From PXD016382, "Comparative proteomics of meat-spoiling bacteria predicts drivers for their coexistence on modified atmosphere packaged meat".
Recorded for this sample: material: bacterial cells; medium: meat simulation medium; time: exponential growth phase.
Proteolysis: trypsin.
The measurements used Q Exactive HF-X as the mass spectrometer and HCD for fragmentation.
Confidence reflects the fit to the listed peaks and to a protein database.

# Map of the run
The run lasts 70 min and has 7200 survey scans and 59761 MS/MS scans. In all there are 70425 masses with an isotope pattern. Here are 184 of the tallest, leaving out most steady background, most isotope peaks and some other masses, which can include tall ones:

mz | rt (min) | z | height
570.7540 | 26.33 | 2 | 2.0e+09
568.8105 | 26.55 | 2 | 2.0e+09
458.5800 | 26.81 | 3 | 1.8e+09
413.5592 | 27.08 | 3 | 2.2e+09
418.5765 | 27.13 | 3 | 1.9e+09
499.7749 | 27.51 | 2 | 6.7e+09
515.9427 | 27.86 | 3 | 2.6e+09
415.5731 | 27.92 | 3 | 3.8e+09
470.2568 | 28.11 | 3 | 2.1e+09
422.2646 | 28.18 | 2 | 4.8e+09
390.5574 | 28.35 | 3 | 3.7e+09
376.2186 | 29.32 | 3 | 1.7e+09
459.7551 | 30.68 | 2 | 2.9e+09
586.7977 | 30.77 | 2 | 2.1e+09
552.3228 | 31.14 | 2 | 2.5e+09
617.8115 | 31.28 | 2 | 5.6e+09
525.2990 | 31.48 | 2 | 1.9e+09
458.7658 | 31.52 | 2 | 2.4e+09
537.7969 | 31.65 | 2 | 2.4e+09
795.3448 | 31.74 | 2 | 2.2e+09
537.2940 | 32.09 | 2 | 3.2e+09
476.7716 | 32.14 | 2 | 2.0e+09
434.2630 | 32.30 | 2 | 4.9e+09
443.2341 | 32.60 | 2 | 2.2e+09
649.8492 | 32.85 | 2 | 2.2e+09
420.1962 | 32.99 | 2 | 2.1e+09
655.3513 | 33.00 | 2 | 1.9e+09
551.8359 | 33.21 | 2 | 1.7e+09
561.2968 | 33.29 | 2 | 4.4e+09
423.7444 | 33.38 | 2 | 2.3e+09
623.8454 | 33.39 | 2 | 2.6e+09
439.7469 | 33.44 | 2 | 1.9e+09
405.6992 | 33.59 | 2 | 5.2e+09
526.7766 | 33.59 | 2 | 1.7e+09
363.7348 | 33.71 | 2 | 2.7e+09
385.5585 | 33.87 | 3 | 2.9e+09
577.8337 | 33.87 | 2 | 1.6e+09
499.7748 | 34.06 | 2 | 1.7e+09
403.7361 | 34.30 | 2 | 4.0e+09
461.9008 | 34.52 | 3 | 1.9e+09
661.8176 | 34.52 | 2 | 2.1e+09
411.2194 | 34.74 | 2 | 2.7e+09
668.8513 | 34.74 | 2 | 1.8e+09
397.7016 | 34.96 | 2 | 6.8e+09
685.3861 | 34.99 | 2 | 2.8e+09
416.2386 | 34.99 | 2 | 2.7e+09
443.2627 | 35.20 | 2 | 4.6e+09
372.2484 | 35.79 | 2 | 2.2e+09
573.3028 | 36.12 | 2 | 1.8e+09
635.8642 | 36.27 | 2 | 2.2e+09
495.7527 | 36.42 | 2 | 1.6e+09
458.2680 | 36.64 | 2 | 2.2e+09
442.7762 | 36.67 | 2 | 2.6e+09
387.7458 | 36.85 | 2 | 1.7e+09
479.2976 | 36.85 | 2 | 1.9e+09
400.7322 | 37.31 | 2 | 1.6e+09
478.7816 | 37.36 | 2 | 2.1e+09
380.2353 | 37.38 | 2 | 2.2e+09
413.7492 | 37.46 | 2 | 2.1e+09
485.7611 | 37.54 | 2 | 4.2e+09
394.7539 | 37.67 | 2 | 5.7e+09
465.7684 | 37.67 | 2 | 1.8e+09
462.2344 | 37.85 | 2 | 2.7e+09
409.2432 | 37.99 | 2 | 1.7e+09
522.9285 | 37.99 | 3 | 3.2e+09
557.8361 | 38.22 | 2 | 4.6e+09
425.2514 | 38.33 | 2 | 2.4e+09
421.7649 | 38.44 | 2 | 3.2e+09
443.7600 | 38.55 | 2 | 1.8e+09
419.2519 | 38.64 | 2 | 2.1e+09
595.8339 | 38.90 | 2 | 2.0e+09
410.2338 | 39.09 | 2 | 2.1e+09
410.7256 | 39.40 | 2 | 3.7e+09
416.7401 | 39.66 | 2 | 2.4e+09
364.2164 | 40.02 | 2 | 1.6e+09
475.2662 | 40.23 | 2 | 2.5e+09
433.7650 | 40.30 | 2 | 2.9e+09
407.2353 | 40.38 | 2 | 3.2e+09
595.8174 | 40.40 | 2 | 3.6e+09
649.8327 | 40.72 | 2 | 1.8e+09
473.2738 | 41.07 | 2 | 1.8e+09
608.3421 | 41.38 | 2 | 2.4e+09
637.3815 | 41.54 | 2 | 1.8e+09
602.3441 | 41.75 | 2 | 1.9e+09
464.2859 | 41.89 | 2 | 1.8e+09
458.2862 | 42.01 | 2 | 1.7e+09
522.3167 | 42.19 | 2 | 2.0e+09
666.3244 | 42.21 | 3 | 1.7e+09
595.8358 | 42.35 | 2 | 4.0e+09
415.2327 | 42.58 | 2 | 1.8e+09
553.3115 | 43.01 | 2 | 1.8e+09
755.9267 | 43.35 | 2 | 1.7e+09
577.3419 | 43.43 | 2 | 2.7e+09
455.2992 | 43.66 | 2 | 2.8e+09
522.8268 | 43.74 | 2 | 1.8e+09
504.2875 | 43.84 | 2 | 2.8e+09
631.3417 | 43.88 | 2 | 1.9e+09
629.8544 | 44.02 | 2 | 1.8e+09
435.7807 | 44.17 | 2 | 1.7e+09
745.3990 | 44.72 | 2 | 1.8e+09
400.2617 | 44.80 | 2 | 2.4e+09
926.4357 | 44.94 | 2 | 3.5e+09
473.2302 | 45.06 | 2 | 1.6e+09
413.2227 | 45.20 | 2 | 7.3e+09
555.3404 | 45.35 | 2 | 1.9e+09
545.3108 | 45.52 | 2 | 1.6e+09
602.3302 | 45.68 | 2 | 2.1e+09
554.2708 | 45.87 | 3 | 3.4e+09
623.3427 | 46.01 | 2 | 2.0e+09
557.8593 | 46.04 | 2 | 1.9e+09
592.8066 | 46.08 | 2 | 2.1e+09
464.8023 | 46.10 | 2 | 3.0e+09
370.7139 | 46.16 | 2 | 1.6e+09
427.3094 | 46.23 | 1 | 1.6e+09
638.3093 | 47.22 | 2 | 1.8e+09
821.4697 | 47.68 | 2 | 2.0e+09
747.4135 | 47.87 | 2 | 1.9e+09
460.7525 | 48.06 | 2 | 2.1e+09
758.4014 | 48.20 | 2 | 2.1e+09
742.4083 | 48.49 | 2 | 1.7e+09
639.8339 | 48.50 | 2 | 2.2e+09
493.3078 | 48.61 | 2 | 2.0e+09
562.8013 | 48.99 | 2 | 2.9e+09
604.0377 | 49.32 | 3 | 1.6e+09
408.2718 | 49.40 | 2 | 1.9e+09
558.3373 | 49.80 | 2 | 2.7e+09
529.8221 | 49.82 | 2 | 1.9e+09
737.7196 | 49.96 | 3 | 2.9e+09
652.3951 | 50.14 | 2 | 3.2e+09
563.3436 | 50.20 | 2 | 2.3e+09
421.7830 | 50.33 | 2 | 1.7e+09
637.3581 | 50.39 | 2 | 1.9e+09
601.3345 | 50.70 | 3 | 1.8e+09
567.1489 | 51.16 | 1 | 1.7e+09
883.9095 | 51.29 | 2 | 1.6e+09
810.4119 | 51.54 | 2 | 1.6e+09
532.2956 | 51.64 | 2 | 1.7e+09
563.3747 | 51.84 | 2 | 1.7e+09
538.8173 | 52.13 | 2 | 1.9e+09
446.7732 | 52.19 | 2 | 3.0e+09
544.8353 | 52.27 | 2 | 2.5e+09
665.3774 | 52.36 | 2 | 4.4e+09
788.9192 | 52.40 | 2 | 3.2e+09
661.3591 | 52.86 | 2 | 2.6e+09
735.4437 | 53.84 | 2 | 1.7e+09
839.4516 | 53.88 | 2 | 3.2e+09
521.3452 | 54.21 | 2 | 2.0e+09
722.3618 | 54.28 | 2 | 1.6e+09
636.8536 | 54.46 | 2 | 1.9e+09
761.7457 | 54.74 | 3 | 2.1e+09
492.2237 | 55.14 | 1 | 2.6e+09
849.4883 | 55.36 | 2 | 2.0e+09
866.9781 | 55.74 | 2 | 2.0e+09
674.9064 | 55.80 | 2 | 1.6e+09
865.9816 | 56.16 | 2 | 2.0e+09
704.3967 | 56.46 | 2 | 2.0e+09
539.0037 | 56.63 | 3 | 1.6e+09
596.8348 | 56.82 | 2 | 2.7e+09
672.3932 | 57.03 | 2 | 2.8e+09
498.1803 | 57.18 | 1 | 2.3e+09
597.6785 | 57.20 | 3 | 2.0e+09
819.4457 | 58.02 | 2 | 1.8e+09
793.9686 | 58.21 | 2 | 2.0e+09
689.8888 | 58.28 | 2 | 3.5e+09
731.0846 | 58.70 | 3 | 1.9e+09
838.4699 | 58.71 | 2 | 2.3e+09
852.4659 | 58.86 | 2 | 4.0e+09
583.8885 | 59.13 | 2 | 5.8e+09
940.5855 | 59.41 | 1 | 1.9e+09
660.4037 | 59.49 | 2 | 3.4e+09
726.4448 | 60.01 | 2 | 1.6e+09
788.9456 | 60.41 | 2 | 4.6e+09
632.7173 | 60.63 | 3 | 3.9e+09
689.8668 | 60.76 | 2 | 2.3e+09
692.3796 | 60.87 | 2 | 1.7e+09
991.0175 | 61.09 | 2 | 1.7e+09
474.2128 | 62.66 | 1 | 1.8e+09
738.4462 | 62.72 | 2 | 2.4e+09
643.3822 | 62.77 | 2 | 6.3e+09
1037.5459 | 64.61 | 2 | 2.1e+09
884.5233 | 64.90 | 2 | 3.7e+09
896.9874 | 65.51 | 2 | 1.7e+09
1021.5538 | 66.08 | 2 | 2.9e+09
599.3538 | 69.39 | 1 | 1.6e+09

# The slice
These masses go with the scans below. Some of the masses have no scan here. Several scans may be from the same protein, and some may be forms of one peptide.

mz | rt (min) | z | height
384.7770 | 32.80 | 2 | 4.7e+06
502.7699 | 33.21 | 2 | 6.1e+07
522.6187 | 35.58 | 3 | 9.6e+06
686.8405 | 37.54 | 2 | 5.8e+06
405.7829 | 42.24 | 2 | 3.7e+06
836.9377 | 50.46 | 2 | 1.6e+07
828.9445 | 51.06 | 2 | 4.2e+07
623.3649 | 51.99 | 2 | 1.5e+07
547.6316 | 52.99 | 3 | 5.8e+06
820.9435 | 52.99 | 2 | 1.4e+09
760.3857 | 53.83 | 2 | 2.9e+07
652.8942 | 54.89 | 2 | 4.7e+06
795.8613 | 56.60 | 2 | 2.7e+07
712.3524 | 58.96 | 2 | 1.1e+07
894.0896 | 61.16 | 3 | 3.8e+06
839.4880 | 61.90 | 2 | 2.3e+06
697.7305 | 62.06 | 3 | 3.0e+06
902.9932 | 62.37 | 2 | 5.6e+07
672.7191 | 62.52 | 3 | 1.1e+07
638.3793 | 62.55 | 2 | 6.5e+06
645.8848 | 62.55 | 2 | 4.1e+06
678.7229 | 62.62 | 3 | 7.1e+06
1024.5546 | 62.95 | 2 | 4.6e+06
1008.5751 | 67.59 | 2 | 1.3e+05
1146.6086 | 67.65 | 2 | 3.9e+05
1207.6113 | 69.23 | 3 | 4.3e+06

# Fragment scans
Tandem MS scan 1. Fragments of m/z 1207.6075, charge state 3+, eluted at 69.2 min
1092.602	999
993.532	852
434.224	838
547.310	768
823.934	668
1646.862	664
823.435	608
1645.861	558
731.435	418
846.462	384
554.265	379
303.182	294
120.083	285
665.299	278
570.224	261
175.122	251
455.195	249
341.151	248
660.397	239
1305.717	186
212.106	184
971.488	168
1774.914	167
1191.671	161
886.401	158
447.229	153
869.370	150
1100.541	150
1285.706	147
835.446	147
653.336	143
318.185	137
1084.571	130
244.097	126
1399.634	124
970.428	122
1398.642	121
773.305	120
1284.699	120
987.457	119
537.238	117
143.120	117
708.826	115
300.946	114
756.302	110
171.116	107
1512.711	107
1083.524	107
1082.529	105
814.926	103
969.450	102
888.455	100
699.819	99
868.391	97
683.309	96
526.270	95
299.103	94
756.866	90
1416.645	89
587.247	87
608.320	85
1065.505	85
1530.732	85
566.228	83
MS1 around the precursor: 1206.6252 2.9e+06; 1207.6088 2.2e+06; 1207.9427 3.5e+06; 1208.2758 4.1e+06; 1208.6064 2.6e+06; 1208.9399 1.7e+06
Putative peptide: QDGTNAGELTLNDSIFGIEPNENVVFDAIIMQR (prob. 99%)
Source protein: Large ribosomal subunit protein uL4 (rplD, A0A1D2KCZ3)
Annotation:
120.08 Imm-F
143.12 internal-GI-CO
171.12 internal-GI
175.12 y1
212.11 internal-PN
244.10 b2
303.18 y2
318.19 internal-IFG
341.15 internal-EPN
434.22 y3
447.23 internal-FGIE
455.20 internal-PNEN
547.31 y4
554.27 internal-PNENV
570.22 b6-NH3
587.25 b6
653.34 internal-PNENVV
660.40 y5
731.44 y6
814.93 y14-NH3++
823.44 y14++
823.93 y14++ iso1
846.46 y7
868.39 b9-H2O
869.37 b9-NH3
886.40 b9
969.45 b10-H2O
970.43 b10-NH3
987.46 b10
993.53 y8
1082.53 b11-H2O
1083.52 b11-H2O iso1
1092.60 y9
1100.54 b11
1191.67 y10
1305.72 y11
1398.64 b14-H2O
1399.63 b14-H2O iso1
1416.65 b14
1512.71 b15-NH3
1645.86 y14
1646.86 y14 iso1
1774.91 y15

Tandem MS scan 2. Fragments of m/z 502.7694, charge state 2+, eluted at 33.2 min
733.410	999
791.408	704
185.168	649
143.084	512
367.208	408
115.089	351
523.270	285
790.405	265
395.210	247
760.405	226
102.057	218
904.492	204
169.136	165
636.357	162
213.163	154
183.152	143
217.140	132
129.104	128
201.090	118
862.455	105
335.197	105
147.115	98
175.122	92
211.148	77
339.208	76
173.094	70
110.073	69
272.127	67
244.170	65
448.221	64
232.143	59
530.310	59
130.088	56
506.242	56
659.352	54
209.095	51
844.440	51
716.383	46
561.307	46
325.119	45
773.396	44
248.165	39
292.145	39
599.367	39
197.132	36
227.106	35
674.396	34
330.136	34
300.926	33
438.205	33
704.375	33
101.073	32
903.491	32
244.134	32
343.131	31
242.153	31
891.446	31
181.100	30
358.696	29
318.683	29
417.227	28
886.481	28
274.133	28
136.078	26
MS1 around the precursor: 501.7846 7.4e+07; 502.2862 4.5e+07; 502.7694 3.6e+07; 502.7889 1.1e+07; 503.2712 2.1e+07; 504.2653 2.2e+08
Putative peptide: AAEPLQGYR (prob. 98%)
Source protein: Elongation factor 4 (lepA, A0A1D2JX39)
Annotation:
101.07 Imm-Q
102.06 Imm-E
115.09 a2
136.08 Imm-Y
143.08 b2
173.09 internal-AE-CO
175.12 y1
183.15 internal-PL-CO
201.09 internal-AE
209.10 internal-EP-H2O
211.15 internal-PL
227.11 internal-EP
242.15 internal-LQ
244.13 a3
272.13 b3
318.68 y5++
339.21 internal-PLQ
358.70 y6-NH3++
367.21 y6++
395.21 y3
506.24 y4-NH3
523.27 y4
636.36 y5
716.38 y6-NH3
733.41 y6
844.44 y7-H2O
862.46 y7

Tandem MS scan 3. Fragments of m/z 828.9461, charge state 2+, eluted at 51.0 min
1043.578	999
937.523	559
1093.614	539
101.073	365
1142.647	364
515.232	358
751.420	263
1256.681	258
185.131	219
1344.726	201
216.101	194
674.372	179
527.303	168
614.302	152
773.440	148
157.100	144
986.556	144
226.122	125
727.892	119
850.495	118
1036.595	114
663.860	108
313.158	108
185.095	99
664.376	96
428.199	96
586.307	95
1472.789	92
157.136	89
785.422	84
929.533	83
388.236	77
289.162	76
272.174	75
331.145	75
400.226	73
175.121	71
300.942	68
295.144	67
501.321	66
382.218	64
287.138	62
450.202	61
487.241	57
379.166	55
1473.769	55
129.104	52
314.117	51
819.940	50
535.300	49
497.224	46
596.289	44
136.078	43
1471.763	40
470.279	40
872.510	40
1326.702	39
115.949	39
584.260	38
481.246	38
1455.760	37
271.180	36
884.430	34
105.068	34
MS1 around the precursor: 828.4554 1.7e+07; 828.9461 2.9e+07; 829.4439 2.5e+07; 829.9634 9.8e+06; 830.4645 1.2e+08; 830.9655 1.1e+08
Putative peptide: SPQW(ox)VGGGVVFGPTPR (prob. 90%)
Source protein: Large ribosomal subunit protein uL4 (rplD, A0A1D2KCZ3)
Annotation:
101.07 Imm-Q
157.10 a2
175.12 y1
185.10 b2
226.12 internal-PQ
272.17 y2
295.14 b3-H2O
313.16 b3
331.15 internal-QW(ox)
428.20 internal-PQW(ox)
470.28 y4
497.22 b4-H2O
515.23 b4
527.30 y5
586.31 a5
596.29 b5-H2O
614.30 b5
663.86 y13-H2O++
674.37 y6
727.89 y14-H2O++
773.44 y7
785.42 y15++
819.94 prec-H2O++
872.51 y8
884.43 b9
929.53 y9
986.56 y10
1043.58 y11
1142.65 y12
1344.73 y13
1455.76 y14-NH3
1472.79 y14

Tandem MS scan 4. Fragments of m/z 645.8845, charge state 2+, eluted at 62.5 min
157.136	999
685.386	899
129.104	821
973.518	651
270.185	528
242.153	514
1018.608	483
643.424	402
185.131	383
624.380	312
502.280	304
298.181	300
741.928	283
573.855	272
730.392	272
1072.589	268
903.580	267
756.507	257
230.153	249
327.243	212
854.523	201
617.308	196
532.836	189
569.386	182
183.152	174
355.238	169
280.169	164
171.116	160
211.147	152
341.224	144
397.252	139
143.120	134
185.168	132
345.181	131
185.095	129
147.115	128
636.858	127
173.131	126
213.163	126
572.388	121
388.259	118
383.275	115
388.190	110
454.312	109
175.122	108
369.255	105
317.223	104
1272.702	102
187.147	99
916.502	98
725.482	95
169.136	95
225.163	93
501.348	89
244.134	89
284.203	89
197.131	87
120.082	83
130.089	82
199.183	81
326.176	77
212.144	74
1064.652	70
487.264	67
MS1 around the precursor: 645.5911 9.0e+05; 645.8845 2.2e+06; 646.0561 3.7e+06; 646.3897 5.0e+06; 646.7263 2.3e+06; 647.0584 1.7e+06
Putative peptide: (carb)-TKDFIAALAGLK (prob. 90%)
Source protein: Large ribosomal subunit protein uL4 (rplD, A0A1D2KCZ3)
Annotation:
120.08 Imm-F
129.10 y1-H2O
130.09 y1-NH3
147.12 y1
317.22 y3
388.19 b3
388.26 y4
501.35 y5
572.39 y6
573.86 y11++
643.42 y7
756.51 y8
903.58 y9
1018.61 y10

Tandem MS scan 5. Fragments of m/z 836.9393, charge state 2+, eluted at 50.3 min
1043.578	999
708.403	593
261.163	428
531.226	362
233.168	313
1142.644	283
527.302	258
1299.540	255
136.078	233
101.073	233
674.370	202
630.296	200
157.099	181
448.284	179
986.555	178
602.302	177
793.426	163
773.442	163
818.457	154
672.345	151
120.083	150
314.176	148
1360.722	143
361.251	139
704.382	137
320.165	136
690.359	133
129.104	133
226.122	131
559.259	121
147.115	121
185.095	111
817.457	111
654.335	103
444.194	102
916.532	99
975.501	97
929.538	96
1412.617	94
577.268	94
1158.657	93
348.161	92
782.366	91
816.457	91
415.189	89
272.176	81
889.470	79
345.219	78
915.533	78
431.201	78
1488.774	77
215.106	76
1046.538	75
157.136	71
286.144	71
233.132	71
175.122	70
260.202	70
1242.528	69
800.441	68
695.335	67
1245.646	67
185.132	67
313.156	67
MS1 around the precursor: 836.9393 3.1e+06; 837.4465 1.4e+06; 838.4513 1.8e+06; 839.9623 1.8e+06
Against scan 3, this peptide measures about 15.99 Da heavier. The peaks in common include scan 3's y2, y5, y6, y7, y9, y10, y11 and y12. Shifted by that mass, divided by the ion's charge: that scan's b4 to 531.23, b5 to 630.30, y13 to 1360.72, y14 to 1488.77, y15++ to 793.43.
Putative peptide: SPQW(diox)VGGGVVFGPTPR (prob. 90%)
Source protein: Large ribosomal subunit protein uL4 (rplD, A0A1D2KCZ3)
Annotation:
101.07 Imm-Q
120.08 Imm-F
157.10 a2
175.12 y1
185.10 b2
272.18 y2
313.16 b3
444.19 internal-PQW(diox)
527.30 y5
531.23 b4
602.30 a5
630.30 b5
672.35 y13-NH3++
674.37 y6
773.44 y7
793.43 y15++
929.54 y9
986.56 y10
1043.58 y11
1142.64 y12
1360.72 y13
1488.77 y14

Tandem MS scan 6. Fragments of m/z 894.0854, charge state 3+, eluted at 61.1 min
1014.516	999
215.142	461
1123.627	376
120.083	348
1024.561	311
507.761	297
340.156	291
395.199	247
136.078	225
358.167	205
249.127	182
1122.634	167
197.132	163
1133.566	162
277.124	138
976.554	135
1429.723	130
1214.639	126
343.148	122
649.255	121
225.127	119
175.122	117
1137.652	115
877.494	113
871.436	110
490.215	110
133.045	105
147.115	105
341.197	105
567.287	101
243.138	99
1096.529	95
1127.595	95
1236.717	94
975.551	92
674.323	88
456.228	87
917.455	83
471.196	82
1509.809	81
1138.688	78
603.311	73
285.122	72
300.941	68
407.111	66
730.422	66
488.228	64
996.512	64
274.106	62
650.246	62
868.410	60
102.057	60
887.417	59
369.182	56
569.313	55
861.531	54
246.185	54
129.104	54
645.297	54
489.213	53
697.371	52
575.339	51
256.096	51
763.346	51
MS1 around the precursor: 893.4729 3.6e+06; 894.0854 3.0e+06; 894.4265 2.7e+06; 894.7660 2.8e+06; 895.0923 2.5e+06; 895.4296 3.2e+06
Putative peptide: EIDMC(cam)PMNFLSQSLPGYQIDGHK (prob. 90%)
Source protein: Transcriptional regulator ZurR (zur, A0A1D2K7K0)
Annotation:
102.06 a1
120.08 Imm-F
129.10 y1-H2O
133.05 Imm-C(cam)
136.08 Imm-Y
147.12 y1
215.14 a2
225.13 b2-H2O
243.14 b2
340.16 b3-H2O
341.20 y3
343.15 internal-PMN
358.17 b3
407.11 internal-DMC(cam)
456.23 y4
471.20 b4-H2O
489.21 b4
507.76 y9++
569.31 y5
674.32 internal-PGYQID
697.37 y6
917.46 y8
996.51 y9-H2O
1014.52 y9
1096.53 y19++
1127.60 y10
1214.64 y11
1429.72 y13
Another precursor seems to contribute: ADYGGGQIFFDDVLIR, 2+, precursor 893.46. Ions: y1 175.12, y6 730.42, y7 877.49, y8 1024.56, y9 1137.65

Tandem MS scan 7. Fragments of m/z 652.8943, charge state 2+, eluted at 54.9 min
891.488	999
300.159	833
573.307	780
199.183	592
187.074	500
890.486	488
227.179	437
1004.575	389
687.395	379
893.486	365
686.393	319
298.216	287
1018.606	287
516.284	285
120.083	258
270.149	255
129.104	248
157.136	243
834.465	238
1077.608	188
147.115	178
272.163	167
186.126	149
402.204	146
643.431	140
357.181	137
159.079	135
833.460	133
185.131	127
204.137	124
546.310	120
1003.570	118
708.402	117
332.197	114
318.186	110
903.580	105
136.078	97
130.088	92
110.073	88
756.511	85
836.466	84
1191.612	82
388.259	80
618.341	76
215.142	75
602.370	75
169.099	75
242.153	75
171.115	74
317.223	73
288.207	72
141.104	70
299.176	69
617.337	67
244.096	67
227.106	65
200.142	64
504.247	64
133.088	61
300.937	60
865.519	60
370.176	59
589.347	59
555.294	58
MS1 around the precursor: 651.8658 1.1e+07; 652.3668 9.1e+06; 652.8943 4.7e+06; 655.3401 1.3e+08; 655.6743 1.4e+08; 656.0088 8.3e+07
Putative peptide: (cam)-TKDFIAALAGLK (prob. 30%); else LIAIGGAPYSTLK at M+1 (prob. 25%); else TK(cam)DFIAALAGLK (prob. 5%)
Source protein: Large ribosomal subunit protein uL4 (rplD, A0A1D2KCZ3), if the peptide is right
Annotation (first sequence):
120.08 Imm-F
129.10 y1-H2O
130.09 y1-NH3
147.12 y1
159.08 b1
270.15 b2-NH3
317.22 y3
388.26 y4
402.20 b3
756.51 y8
903.58 y9
1018.61 y10

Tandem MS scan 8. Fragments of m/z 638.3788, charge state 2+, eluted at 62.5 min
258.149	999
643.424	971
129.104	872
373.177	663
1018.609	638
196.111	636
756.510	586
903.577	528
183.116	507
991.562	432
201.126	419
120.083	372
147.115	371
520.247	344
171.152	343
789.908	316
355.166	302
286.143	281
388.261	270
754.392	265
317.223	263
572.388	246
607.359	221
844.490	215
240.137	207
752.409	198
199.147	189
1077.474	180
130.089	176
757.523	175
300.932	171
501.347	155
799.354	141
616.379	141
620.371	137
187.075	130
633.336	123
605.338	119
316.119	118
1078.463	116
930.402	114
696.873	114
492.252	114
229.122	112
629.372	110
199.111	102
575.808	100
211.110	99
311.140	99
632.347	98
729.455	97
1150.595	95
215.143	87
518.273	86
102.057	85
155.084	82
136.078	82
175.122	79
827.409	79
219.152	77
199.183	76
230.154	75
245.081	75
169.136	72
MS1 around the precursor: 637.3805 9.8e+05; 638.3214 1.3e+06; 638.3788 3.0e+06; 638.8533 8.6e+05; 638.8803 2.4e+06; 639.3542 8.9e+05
Putative peptide: (fo)-TKDFIAALAGLK (prob. 45%); else TK(fo)DFIAALAGLK (prob. 40%); else T(fo)KDFIAALAGLK (prob. 5%)
The site of the modification is ambiguous.
Source protein: Large ribosomal subunit protein uL4 (rplD, A0A1D2KCZ3)
Annotation (first sequence):
102.06 a1
120.08 Imm-F
129.10 y1-H2O
130.09 y1-NH3
147.12 y1
230.15 a2
240.14 b2-H2O
258.15 b2
317.22 y3
355.17 b3-H2O
373.18 b3
388.26 y4
492.25 a4
501.35 y5
520.25 b4
572.39 y6
605.34 a5
629.37 prec-H2O++
633.34 b5
643.42 y7
756.51 y8
903.58 y9
1018.61 y10

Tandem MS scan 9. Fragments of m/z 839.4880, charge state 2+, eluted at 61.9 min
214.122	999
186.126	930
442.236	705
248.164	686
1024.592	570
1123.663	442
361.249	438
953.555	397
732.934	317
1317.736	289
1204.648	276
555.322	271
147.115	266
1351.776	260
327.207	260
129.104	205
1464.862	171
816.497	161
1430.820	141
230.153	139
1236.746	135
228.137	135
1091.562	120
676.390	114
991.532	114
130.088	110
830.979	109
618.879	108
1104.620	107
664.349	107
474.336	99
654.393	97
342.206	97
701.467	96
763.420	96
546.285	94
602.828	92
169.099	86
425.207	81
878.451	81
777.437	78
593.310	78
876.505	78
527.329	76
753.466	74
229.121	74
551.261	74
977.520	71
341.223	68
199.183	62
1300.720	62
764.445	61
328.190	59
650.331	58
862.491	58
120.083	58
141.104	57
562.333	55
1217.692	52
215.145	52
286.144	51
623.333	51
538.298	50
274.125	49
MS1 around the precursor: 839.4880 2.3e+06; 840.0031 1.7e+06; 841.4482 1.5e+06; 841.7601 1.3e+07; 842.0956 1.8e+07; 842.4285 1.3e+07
Putative peptide: NVLDIVAHDNLIITK (prob. 99%)
Source protein: Large ribosomal subunit protein uL4 (rplD, A0A1D2KCZ3)
Annotation:
129.10 y1-H2O
130.09 y1-NH3
147.12 y1
186.13 a2
214.12 b2
228.14 internal-NL
229.12 internal-LD
230.15 y2-H2O
248.16 y2
327.21 b3
328.19 internal-VLD
341.22 internal-NLI
342.21 internal-LDI
361.25 y3
425.21 b4-NH3
442.24 b4
474.34 y4
527.33 a5
538.30 b5-NH3
546.29 b10++
555.32 b5
562.33 y10++
602.83 b11++
618.88 y11++
654.39 b6
676.39 y12++
701.47 y6
732.93 y13++
816.50 y7
830.98 prec-NH3++
862.49 b8
953.56 y8
977.52 b9
1024.59 y9
1091.56 b10
1123.66 y10
1204.65 b11
1236.75 y11
1317.74 b12
1351.78 y12
1430.82 b13
1464.86 y13

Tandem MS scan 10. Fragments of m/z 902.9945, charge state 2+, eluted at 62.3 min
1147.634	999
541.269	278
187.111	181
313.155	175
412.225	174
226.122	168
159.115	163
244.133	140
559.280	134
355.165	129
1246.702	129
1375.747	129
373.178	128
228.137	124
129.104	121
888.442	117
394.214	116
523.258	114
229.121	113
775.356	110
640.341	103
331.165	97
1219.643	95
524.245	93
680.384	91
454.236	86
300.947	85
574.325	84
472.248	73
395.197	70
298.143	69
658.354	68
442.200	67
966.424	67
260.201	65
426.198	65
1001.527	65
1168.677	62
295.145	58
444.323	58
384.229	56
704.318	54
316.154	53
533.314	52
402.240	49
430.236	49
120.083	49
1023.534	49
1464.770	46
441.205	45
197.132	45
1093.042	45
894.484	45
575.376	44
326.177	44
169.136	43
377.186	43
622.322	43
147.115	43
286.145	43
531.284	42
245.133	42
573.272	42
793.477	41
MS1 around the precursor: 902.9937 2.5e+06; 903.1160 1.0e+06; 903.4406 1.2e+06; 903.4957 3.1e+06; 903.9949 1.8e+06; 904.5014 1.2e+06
Putative peptide: SVGSVEVPQEAFMAILK (prob. 99%)
Source protein: Elongation factor 4 (lepA, A0A1D2JX39)
Annotation:
120.08 Imm-F
129.10 y1-H2O
147.12 y1
159.12 a2
169.14 internal-VP-CO
187.11 b2
197.13 internal-VP
226.12 b3-H2O
229.12 internal-VE
244.13 b3
260.20 y2
298.14 internal-SVE-H2O
313.16 b4-H2O
316.15 internal-SVE
326.18 internal-EVP
331.17 b4
355.17 internal-PQE
373.18 internal-GSVE
402.24 a5
412.23 b5-H2O
430.24 b5
444.32 y4
454.24 internal-EVPQ
531.28 a6
541.27 b6-H2O
559.28 b6
573.27 internal-PQEAF
574.33 y10++
640.34 b7-H2O
658.35 b7
704.32 internal-PQEAFM
793.48 y7
894.48 prec-NH3++
1147.63 y10
1246.70 y11
1375.75 y12

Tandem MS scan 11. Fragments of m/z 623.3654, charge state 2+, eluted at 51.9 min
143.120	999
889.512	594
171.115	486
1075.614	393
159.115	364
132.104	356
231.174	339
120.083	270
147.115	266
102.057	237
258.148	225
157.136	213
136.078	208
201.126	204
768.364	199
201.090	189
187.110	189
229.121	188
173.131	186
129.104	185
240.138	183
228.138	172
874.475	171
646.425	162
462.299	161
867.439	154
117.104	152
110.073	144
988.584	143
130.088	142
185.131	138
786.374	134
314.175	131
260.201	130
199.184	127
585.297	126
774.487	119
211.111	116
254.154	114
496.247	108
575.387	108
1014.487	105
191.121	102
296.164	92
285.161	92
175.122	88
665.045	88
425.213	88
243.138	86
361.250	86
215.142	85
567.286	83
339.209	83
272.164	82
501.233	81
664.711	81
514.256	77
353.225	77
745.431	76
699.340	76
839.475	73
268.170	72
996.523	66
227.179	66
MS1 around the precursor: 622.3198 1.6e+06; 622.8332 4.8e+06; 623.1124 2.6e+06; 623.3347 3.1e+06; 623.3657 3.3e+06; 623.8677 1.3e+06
Putative peptide: GISVDQALTTLK (prob. 99%)
Source protein: Transcriptional regulator ZurR (zur, A0A1D2K7K0)
Annotation:
129.10 y1-H2O
130.09 y1-NH3
143.12 a2
147.12 y1
171.12 b2
240.14 b3-H2O
258.15 b3
260.20 y2
339.21 b4-H2O
361.25 y3
462.30 y4
575.39 y5
646.43 y6
774.49 y7
889.51 y8
988.58 y9
1075.61 y10
Another precursor seems to contribute: EAIEAAGGSVEVI, 2+, precursor 622.83. Ions: y1 132.10, b2 201.09, y2 231.17, b3 314.18, b5 514.26, b6 585.30, b8 699.34, b9 786.37, b11 1014.49

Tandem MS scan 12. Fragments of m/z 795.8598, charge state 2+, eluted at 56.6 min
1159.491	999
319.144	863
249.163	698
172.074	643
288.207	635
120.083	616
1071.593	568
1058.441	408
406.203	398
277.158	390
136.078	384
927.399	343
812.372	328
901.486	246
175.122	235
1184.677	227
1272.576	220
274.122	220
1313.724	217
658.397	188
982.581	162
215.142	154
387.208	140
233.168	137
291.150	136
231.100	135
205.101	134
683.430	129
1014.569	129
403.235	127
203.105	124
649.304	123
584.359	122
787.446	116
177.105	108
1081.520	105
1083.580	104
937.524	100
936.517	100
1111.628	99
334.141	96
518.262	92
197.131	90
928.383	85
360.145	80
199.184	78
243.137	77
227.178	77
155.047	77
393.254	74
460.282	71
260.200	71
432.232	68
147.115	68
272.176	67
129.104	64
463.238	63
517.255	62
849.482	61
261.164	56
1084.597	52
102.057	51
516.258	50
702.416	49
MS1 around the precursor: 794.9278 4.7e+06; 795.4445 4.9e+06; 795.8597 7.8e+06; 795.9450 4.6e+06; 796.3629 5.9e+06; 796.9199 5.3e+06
Putative peptide: GNFITMDYMDDIR (prob. 99%)
Source protein: Elongation factor 4 (lepA, A0A1D2JX39)
Annotation:
120.08 Imm-F
136.08 Imm-Y
155.05 b2-NH3
172.07 b2
175.12 y1
197.13 internal-IT-H2O
215.14 internal-IT
233.17 internal-FI-CO
261.16 internal-FI
288.21 y2
291.15 a3
319.14 b3
403.24 y3
432.23 b4
518.26 y4
649.30 y5
812.37 y6
927.40 y7
1058.44 y8
1159.49 y9
1272.58 y10
Another precursor seems to contribute: TEEM(ox)FSFEIAELK, 2+, precursor 795.39. Ions: y1 147.12, b2 231.10, y2 260.20, b3 360.15, y4 460.28, y6 702.42, y7 849.48, y8 936.52, y9 1083.58

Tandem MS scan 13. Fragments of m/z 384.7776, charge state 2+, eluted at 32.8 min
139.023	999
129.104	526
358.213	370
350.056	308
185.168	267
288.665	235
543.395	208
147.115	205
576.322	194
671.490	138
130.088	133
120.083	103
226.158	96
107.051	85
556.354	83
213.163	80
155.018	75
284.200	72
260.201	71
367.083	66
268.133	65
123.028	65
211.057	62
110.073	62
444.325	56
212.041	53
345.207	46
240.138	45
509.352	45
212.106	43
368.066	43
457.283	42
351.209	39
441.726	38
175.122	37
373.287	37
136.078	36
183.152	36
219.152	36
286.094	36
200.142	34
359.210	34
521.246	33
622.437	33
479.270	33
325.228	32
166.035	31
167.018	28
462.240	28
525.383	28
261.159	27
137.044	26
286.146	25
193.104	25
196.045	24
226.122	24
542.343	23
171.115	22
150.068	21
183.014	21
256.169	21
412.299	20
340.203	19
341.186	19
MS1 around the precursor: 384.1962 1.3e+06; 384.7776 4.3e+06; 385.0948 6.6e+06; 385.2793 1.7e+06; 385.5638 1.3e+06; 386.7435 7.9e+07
Putative peptide: PKVALLK (prob. 99%)
Source protein: Large ribosomal subunit protein uL4 (rplD, A0A1D2KCZ3)
Annotation:
129.10 y1-H2O
130.09 y1-NH3
147.12 y1
226.16 b2
260.20 y2
325.23 b3
373.29 y3
444.33 y4
509.35 b5
543.40 y5
622.44 b6
671.49 y6

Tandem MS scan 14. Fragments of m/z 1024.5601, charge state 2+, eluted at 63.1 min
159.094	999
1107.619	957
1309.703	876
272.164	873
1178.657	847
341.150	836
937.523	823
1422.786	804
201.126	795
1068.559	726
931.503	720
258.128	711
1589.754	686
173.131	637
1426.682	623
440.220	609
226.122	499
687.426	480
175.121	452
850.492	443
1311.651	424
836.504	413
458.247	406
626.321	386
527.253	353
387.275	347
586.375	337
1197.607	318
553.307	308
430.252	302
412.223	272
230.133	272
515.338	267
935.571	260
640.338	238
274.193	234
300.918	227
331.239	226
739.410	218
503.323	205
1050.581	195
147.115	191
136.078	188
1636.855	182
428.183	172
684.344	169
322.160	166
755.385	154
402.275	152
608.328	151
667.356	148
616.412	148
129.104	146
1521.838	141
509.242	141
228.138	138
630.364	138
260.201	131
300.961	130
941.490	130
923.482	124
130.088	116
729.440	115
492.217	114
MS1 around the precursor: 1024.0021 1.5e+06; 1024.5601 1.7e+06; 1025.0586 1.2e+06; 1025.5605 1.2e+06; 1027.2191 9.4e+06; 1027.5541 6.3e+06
Putative peptide: VSPQDVLMAGDVGYLTAAIK (prob. 99%)
Source protein: Elongation factor 4 (lepA, A0A1D2JX39)
Annotation:
129.10 y1-H2O
130.09 y1-NH3
136.08 Imm-Y
147.12 y1
260.20 y2
331.24 y3
341.15 internal-PQD
402.28 y4
412.22 b4
428.18 internal-SPQD
440.22 internal-PQDV
503.32 y5
509.24 b5-H2O
527.25 b5
553.31 internal-PQDVL
616.41 y6
626.32 b6
684.34 internal-PQDVLM
739.41 b7
836.50 y8
923.48 b9-H2O
931.50 y18++
935.57 y9
941.49 b9
1107.62 y11
1178.66 y12
1309.70 y13
1422.79 y14
1521.84 y15
Another precursor seems to contribute: TVAWYDNEMSYTAQLVR, 2+, precursor 1024.00. Ions: y1 175.12, b2 201.13, b3 272.16, y2 274.19, y3 387.28, b4 458.25, y4 515.34, y5 586.38, y6 687.43, y7 850.49, y8 937.52, y9 1068.56, y10 1197.61, y11 1311.65, y12 1426.68, y13 1589.75

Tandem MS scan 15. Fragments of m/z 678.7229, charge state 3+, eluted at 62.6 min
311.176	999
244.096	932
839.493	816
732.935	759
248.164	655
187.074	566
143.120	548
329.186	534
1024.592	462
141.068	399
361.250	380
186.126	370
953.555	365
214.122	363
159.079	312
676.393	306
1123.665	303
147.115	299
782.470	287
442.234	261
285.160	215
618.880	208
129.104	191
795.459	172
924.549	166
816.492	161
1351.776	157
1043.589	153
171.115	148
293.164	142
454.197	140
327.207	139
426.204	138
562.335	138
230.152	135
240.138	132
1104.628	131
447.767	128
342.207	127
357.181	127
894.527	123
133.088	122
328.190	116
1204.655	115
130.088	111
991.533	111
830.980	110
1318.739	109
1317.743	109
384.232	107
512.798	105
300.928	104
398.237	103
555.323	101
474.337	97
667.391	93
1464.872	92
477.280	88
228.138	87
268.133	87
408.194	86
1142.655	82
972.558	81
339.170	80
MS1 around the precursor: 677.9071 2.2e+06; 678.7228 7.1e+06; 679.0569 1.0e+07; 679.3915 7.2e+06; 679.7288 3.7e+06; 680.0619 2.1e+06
Relative to scan 9, this peptide measures about 356.19 Da heavier. The peaks in common include scan 9's y9, y10, y10++, y11++, y12, y12++, y13 and y13++.
Putative peptide: ADGINVLDIVAHDNLIITK (prob. 99%)
Source protein: Large ribosomal subunit protein uL4 (rplD, A0A1D2KCZ3)
Annotation:
129.10 y1-H2O
130.09 y1-NH3
143.12 internal-GI-CO
147.12 y1
159.08 a2
171.12 internal-GI
186.13 internal-NV-CO
187.07 b2
214.12 internal-NV
228.14 internal-IN
230.15 y2-H2O
244.10 b3
248.16 y2
285.16 internal-GIN
327.21 internal-INV
328.19 internal-VLD
329.19 a4
339.17 b4-H2O
342.21 internal-LDI
357.18 b4
361.25 y3
384.23 internal-GINV
442.23 internal-NVLD
454.20 b5-NH3
474.34 y4
477.28 y8++
512.80 y9++
562.34 y10++
618.88 y11++
667.39 y12-H2O++
676.39 y12++
732.94 y13++
782.47 y14++
816.49 y7
830.98 y15-NH3++
839.49 y15++
924.55 y17++
953.56 y8
1024.59 y9
1123.67 y10
1351.78 y12
1464.87 y13

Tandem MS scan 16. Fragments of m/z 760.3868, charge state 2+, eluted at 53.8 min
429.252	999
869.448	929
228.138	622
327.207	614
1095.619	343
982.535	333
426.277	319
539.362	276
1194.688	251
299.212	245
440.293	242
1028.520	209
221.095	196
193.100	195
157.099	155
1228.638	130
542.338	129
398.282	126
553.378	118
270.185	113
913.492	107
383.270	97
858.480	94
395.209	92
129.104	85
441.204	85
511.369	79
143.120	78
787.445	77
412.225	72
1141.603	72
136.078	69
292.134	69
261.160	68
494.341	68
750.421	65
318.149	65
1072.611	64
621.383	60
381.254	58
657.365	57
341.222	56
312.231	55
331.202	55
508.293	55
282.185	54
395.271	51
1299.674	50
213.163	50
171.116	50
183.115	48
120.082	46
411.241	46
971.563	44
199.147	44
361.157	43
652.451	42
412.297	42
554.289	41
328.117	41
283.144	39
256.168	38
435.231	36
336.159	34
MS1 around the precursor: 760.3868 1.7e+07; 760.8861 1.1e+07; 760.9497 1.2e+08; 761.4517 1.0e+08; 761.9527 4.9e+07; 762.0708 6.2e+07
Putative peptide: GYASLDYEIIGYR (prob. 99%)
Source protein: Elongation factor 4 (lepA, A0A1D2JX39)
Annotation:
136.08 Imm-Y
193.10 a2
221.10 b2
292.13 b3
361.16 b4-H2O
395.21 y3
508.29 y4
621.38 y5
750.42 y6
913.49 y7
1028.52 y8
1141.60 y9
1228.64 y10
1299.67 y11
Another precursor seems to contribute: GVAVVIIPDDIPANK, 2+, precursor 760.95. Ions: b2 157.10, b3 228.14, y2 261.16, b4 327.21, b5 426.28, y4 429.25, b6 539.36, y5 542.34, b7 652.45, y6 657.37, y8 869.45, y9 982.54, y10 1095.62, y11 1194.69

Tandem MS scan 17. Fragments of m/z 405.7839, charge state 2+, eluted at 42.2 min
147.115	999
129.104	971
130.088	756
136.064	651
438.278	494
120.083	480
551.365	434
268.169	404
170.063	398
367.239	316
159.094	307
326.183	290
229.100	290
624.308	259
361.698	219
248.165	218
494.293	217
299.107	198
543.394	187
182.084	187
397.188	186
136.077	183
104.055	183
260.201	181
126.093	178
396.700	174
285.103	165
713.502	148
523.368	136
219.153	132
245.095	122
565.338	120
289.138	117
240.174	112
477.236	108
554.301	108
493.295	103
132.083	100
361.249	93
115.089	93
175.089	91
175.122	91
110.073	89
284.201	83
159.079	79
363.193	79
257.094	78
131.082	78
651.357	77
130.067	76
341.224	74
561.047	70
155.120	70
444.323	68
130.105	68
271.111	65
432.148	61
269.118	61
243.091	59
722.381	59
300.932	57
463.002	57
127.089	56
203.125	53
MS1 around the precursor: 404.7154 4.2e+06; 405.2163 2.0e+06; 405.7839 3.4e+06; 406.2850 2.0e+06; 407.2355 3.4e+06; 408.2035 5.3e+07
Against scan 13, this peptide measures about 42.01 Da heavier. Recurring here: scan 13's y1, y2, y4 and y5. Moved by the same mass: that scan's b2 to 268.17, b3 to 367.24, b5 to 551.37.
Putative peptide: (ac)-PKVALLK (prob. 95%)
Source protein: Large ribosomal subunit protein uL4 (rplD, A0A1D2KCZ3)
Annotation:
129.10 y1-H2O
130.09 y1-NH3
147.12 y1
240.17 a2
260.20 y2
268.17 b2
284.20 internal-VAL
367.24 b3
438.28 b4
444.32 y4
523.37 a5
543.39 y5
551.37 b5

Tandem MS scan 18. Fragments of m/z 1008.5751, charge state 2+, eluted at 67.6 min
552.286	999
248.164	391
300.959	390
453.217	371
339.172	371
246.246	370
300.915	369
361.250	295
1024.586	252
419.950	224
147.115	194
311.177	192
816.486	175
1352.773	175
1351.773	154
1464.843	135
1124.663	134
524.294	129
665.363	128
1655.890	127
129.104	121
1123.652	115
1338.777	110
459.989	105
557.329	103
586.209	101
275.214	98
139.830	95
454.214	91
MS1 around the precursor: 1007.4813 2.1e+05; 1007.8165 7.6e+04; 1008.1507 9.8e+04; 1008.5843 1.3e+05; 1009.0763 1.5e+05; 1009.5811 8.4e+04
Compared with scan 15, the neutral mass is about 18.01 Da lighter. Recurring here: scan 15's y1, y2, y3, y7, y9, y10, y12 and y13. Shifted by that mass: that scan's b4 to 339.17.
Putative peptide: AD(-h2o)GINVLDIVAHDNLIITK (prob. 85%)
Source protein: Large ribosomal subunit protein uL4 (rplD, A0A1D2KCZ3)
Annotation:
129.10 y1-H2O
147.12 y1
248.16 y2
311.18 a4
339.17 b4
361.25 y3
453.22 b5
552.29 b6
665.36 b7
816.49 y7
1024.59 y9
1123.65 y10
1124.66 y10 iso1
1351.77 y12
1352.77 y12 iso1
1464.84 y13
1655.89 b16

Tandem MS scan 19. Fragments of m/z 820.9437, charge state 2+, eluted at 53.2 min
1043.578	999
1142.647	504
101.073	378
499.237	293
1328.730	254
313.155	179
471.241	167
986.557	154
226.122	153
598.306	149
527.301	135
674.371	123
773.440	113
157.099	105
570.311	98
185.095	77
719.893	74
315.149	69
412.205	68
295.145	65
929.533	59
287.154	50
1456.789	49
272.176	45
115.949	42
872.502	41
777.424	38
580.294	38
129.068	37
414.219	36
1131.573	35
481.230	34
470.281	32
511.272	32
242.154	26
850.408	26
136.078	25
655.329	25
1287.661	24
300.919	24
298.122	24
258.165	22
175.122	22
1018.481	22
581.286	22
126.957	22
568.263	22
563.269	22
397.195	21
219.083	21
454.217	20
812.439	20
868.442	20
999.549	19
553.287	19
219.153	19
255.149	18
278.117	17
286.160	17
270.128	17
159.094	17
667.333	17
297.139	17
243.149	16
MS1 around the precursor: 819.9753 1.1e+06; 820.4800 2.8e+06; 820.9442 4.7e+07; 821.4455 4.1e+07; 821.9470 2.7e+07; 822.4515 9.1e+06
Relative to scan 3, the neutral mass is about 16.00 Da lighter. Recurring here: scan 3's y4, y5, y6, y7, y9, y10, y11 and y12. Moved by the same mass: that scan's b4 to 499.24, b5 to 598.31, b9 to 868.44, y13 to 1328.73, y14 to 1456.79.
Putative peptide: SPQWVGGGVVFGPTPR (prob. 99%)
Source protein: Large ribosomal subunit protein uL4 (rplD, A0A1D2KCZ3)
Annotation:
101.07 Imm-Q
157.10 a2
159.09 Imm-W
175.12 y1
185.10 b2
226.12 internal-PQ
255.15 y2-NH3
258.17 internal-WV-CO
272.18 y2
286.16 internal-WV
287.15 internal-QW-CO
295.15 b3-H2O
313.16 b3
315.15 internal-QW
412.21 internal-PQW
414.22 internal-QWV
470.28 y4
471.24 a4
481.23 b4-H2O
499.24 b4
511.27 internal-PQWV
527.30 y5
570.31 a5
580.29 b5-H2O
581.29 b5-NH3
598.31 b5
655.33 b6
674.37 y6
719.89 y14-H2O++
773.44 y7
777.42 y15++
868.44 b9
929.53 y9
986.56 y10
1043.58 y11
1142.65 y12
1328.73 y13
1456.79 y14

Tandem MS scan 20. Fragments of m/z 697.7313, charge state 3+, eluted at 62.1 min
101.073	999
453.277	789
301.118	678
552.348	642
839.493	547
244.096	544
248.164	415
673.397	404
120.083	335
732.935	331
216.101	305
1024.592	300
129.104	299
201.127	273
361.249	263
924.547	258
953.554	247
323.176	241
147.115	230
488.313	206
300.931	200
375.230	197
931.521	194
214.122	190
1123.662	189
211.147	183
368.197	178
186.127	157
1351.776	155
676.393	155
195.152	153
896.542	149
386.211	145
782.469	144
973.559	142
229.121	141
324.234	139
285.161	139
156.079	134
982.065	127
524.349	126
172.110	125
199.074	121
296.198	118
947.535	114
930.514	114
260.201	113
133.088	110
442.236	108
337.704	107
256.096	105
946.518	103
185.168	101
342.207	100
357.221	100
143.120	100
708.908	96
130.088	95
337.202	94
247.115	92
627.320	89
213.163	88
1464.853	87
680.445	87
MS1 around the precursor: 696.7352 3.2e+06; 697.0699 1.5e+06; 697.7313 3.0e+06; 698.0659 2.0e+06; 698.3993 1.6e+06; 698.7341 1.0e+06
Against scan 15, the neutral mass is about 57.03 Da heavier. Shared peaks include that scan's y10, y12, y12++, y13, y13++, y14++, y15++ and y17++. Moved by the same mass: scan 15's b2 to 244.10, b3 to 301.12.
Putative peptide: (cam)-ADGINVLDIVAHDNLIITK (prob. 80%)
Source protein: Large ribosomal subunit protein uL4 (rplD, A0A1D2KCZ3), if the peptide is right
Annotation:
101.07 a1
129.10 y1-H2O
130.09 y1-NH3
147.12 y1
185.17 internal-VL-CO
186.13 internal-NV-CO
201.13 internal-LD-CO
213.16 internal-VL
214.12 internal-NV
216.10 a2
229.12 internal-LD
244.10 b2
248.16 y2
285.16 internal-GIN
301.12 b3
342.21 internal-LDI
361.25 y3
442.24 internal-NVLD
627.32 b6
676.39 y12++
732.94 y13++
782.47 y14++
839.49 y15++
924.55 y17++
953.55 y8
982.07 y18++
1024.59 y9
1123.66 y10
1351.78 y12
1464.85 y13

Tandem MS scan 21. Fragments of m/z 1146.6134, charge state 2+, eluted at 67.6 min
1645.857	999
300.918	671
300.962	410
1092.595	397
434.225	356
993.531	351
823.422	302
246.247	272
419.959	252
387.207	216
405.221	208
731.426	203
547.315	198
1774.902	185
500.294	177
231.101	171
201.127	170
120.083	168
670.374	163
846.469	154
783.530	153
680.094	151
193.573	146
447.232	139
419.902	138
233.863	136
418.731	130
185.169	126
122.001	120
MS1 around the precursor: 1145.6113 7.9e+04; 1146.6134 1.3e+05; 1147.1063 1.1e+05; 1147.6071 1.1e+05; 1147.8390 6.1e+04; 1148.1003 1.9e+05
Relative to scan 1, the neutral mass is about 1328.59 Da lighter. Recurring here: scan 1's y4, y6, y7, y8, y9, y14, y14++ and y15.
Putative peptide: SIFGIEPNENVVFDAIIMQR (prob. 90%)
Source protein: Large ribosomal subunit protein uL4 (rplD, A0A1D2KCZ3)
Annotation:
120.08 Imm-F
201.13 b2
387.21 b4-H2O
405.22 b4
434.23 y3
447.23 internal-FGIE
500.29 b5-H2O
547.32 y4
731.43 y6
823.42 y14++
846.47 y7
993.53 y8
1092.60 y9
1645.86 y14
1774.90 y15

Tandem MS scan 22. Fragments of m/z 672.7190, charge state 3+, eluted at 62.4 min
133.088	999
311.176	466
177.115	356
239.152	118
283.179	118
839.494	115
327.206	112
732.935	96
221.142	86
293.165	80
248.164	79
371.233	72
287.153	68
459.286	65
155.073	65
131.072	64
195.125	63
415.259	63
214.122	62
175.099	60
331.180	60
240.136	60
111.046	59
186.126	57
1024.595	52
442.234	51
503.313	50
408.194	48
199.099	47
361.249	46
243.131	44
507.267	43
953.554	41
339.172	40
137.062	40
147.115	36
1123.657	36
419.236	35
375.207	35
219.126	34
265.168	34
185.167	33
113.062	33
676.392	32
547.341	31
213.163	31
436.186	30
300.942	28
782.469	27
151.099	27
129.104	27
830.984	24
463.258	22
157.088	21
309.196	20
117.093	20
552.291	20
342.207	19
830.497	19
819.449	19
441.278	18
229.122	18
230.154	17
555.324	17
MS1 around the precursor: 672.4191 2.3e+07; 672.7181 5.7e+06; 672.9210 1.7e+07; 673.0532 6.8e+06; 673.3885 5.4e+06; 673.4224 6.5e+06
Putative peptide: AD(-h2o)GINVLDIVAHDNLIITK (prob. 35%)
Source protein: Large ribosomal subunit protein uL4 (rplD, A0A1D2KCZ3), if the peptide is right
Annotation:
129.10 y1-H2O
147.12 y1
230.15 y2-H2O
248.16 y2
311.18 a4
339.17 b4
361.25 y3
436.19 b5-NH3
552.29 b6
676.39 y12++
732.94 y13++
782.47 y14++
819.45 b16-H2O++
830.98 y15-NH3++
839.49 y15++
953.55 y8
1024.60 y9
1123.66 y10

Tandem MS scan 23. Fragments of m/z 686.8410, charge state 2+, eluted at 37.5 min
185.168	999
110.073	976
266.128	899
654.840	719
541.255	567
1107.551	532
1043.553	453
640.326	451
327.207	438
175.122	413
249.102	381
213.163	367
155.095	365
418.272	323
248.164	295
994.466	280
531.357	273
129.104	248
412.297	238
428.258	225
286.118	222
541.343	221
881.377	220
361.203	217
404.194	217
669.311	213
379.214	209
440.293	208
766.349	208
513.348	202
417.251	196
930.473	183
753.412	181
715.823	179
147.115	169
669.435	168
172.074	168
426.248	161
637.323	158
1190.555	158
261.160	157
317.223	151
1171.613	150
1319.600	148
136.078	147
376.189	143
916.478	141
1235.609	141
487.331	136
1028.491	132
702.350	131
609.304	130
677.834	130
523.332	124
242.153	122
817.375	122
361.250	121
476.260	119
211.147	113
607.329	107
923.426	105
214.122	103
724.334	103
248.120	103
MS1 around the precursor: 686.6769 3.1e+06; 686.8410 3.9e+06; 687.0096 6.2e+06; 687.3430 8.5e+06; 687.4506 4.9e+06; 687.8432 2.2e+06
Putative peptide: HQLLDSM(ox)DLER (prob. 99%)
Source protein: Elongation factor 4 (lepA, A0A1D2JX39)
Annotation:
110.07 Imm-H
175.12 y1
248.12 b2-H2O
249.10 b2-NH3
266.13 b2
361.20 b3-H2O
379.21 b3
417.25 y3
607.33 b5
609.30 y10-H2O++
654.84 prec-CH4SO++
677.83 prec-H2O++
702.35 y6-CH4SO
766.35 y6
817.38 y7-CH4SO
881.38 y7
994.47 y8
1043.55 y9-CH4SO
1107.55 y9
1171.61 y10-CH4SO
1235.61 y10
Another precursor seems to contribute: IVNGNIQENC(cam)YIVHNDR, 3+, precursor 686.68. Ions: b2 213.16, b3 327.21, y3 404.19, y4 541.26, y5 640.33, y6 753.41, y7 916.48, y9 1190.56, y10 1319.60

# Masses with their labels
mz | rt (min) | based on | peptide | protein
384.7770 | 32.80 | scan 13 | PKVALLK | rplD
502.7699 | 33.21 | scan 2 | AAEPLQGYR | lepA
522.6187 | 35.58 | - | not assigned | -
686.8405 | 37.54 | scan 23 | HQLLDSM(ox)DLER | lepA
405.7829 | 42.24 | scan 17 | (ac)-PKVALLK | rplD
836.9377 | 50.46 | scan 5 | SPQW(diox)VGGGVVFGPTPR | rplD
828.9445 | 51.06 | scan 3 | SPQW(ox)VGGGVVFGPTPR | rplD
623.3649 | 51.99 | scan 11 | GISVDQALTTLK | zur
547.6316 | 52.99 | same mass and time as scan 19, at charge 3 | SPQWVGGGVVFGPTPR | rplD
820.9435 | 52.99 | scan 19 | SPQWVGGGVVFGPTPR | rplD
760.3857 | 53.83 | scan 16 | GYASLDYEIIGYR | lepA
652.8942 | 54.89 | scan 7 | (cam)-TKDFIAALAGLK (only a guess) | rplD, if the peptide is right
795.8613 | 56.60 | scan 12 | GNFITMDYMDDIR | lepA
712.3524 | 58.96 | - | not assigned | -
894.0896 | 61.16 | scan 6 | EIDMC(cam)PMNFLSQSLPGYQIDGHK | zur
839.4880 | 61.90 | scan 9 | NVLDIVAHDNLIITK | rplD
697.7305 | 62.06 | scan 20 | (cam)-ADGINVLDIVAHDNLIITK (uncertain) | rplD, if the peptide is right
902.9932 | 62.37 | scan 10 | SVGSVEVPQEAFMAILK | lepA
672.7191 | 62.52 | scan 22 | AD(-h2o)GINVLDIVAHDNLIITK (only a guess) | rplD, if the peptide is right
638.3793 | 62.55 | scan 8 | (fo)-TKDFIAALAGLK (site uncertain) | rplD
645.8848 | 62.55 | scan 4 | (carb)-TKDFIAALAGLK | rplD
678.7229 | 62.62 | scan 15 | ADGINVLDIVAHDNLIITK | rplD
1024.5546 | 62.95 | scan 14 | VSPQDVLMAGDVGYLTAAIK | lepA
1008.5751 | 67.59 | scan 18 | AD(-h2o)GINVLDIVAHDNLIITK | rplD
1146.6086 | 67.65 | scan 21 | SIFGIEPNENVVFDAIIMQR | rplD
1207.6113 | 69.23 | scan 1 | QDGTNAGELTLNDSIFGIEPNENVVFDAIIMQR | rplD

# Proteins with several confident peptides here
- Scans 1, 3, 4, 5, 8, 9, 13, 15, 17, 18, 19 and 21: 7 peptides of Large ribosomal subunit protein uL4 (rplD, A0A1D2KCZ3). These scans cover residues 2-41, 80-95, 136-147 and 178-196 of its 207 residues. Scans 7, 20 and 22 may belong here too.
- Scans 2, 10, 12, 14, 16 and 23: 6 peptides of Elongation factor 4 (lepA, A0A1D2JX39). These scans cover residues 47-57, 253-272, 290-298, 436-448, 474-486 and 587-603 of its 610 residues.
- Scans 6 and 11: 2 peptides of Transcriptional regulator ZurR (zur, A0A1D2K7K0). These scans cover residues 2-13 and 104-126 of its 139 residues.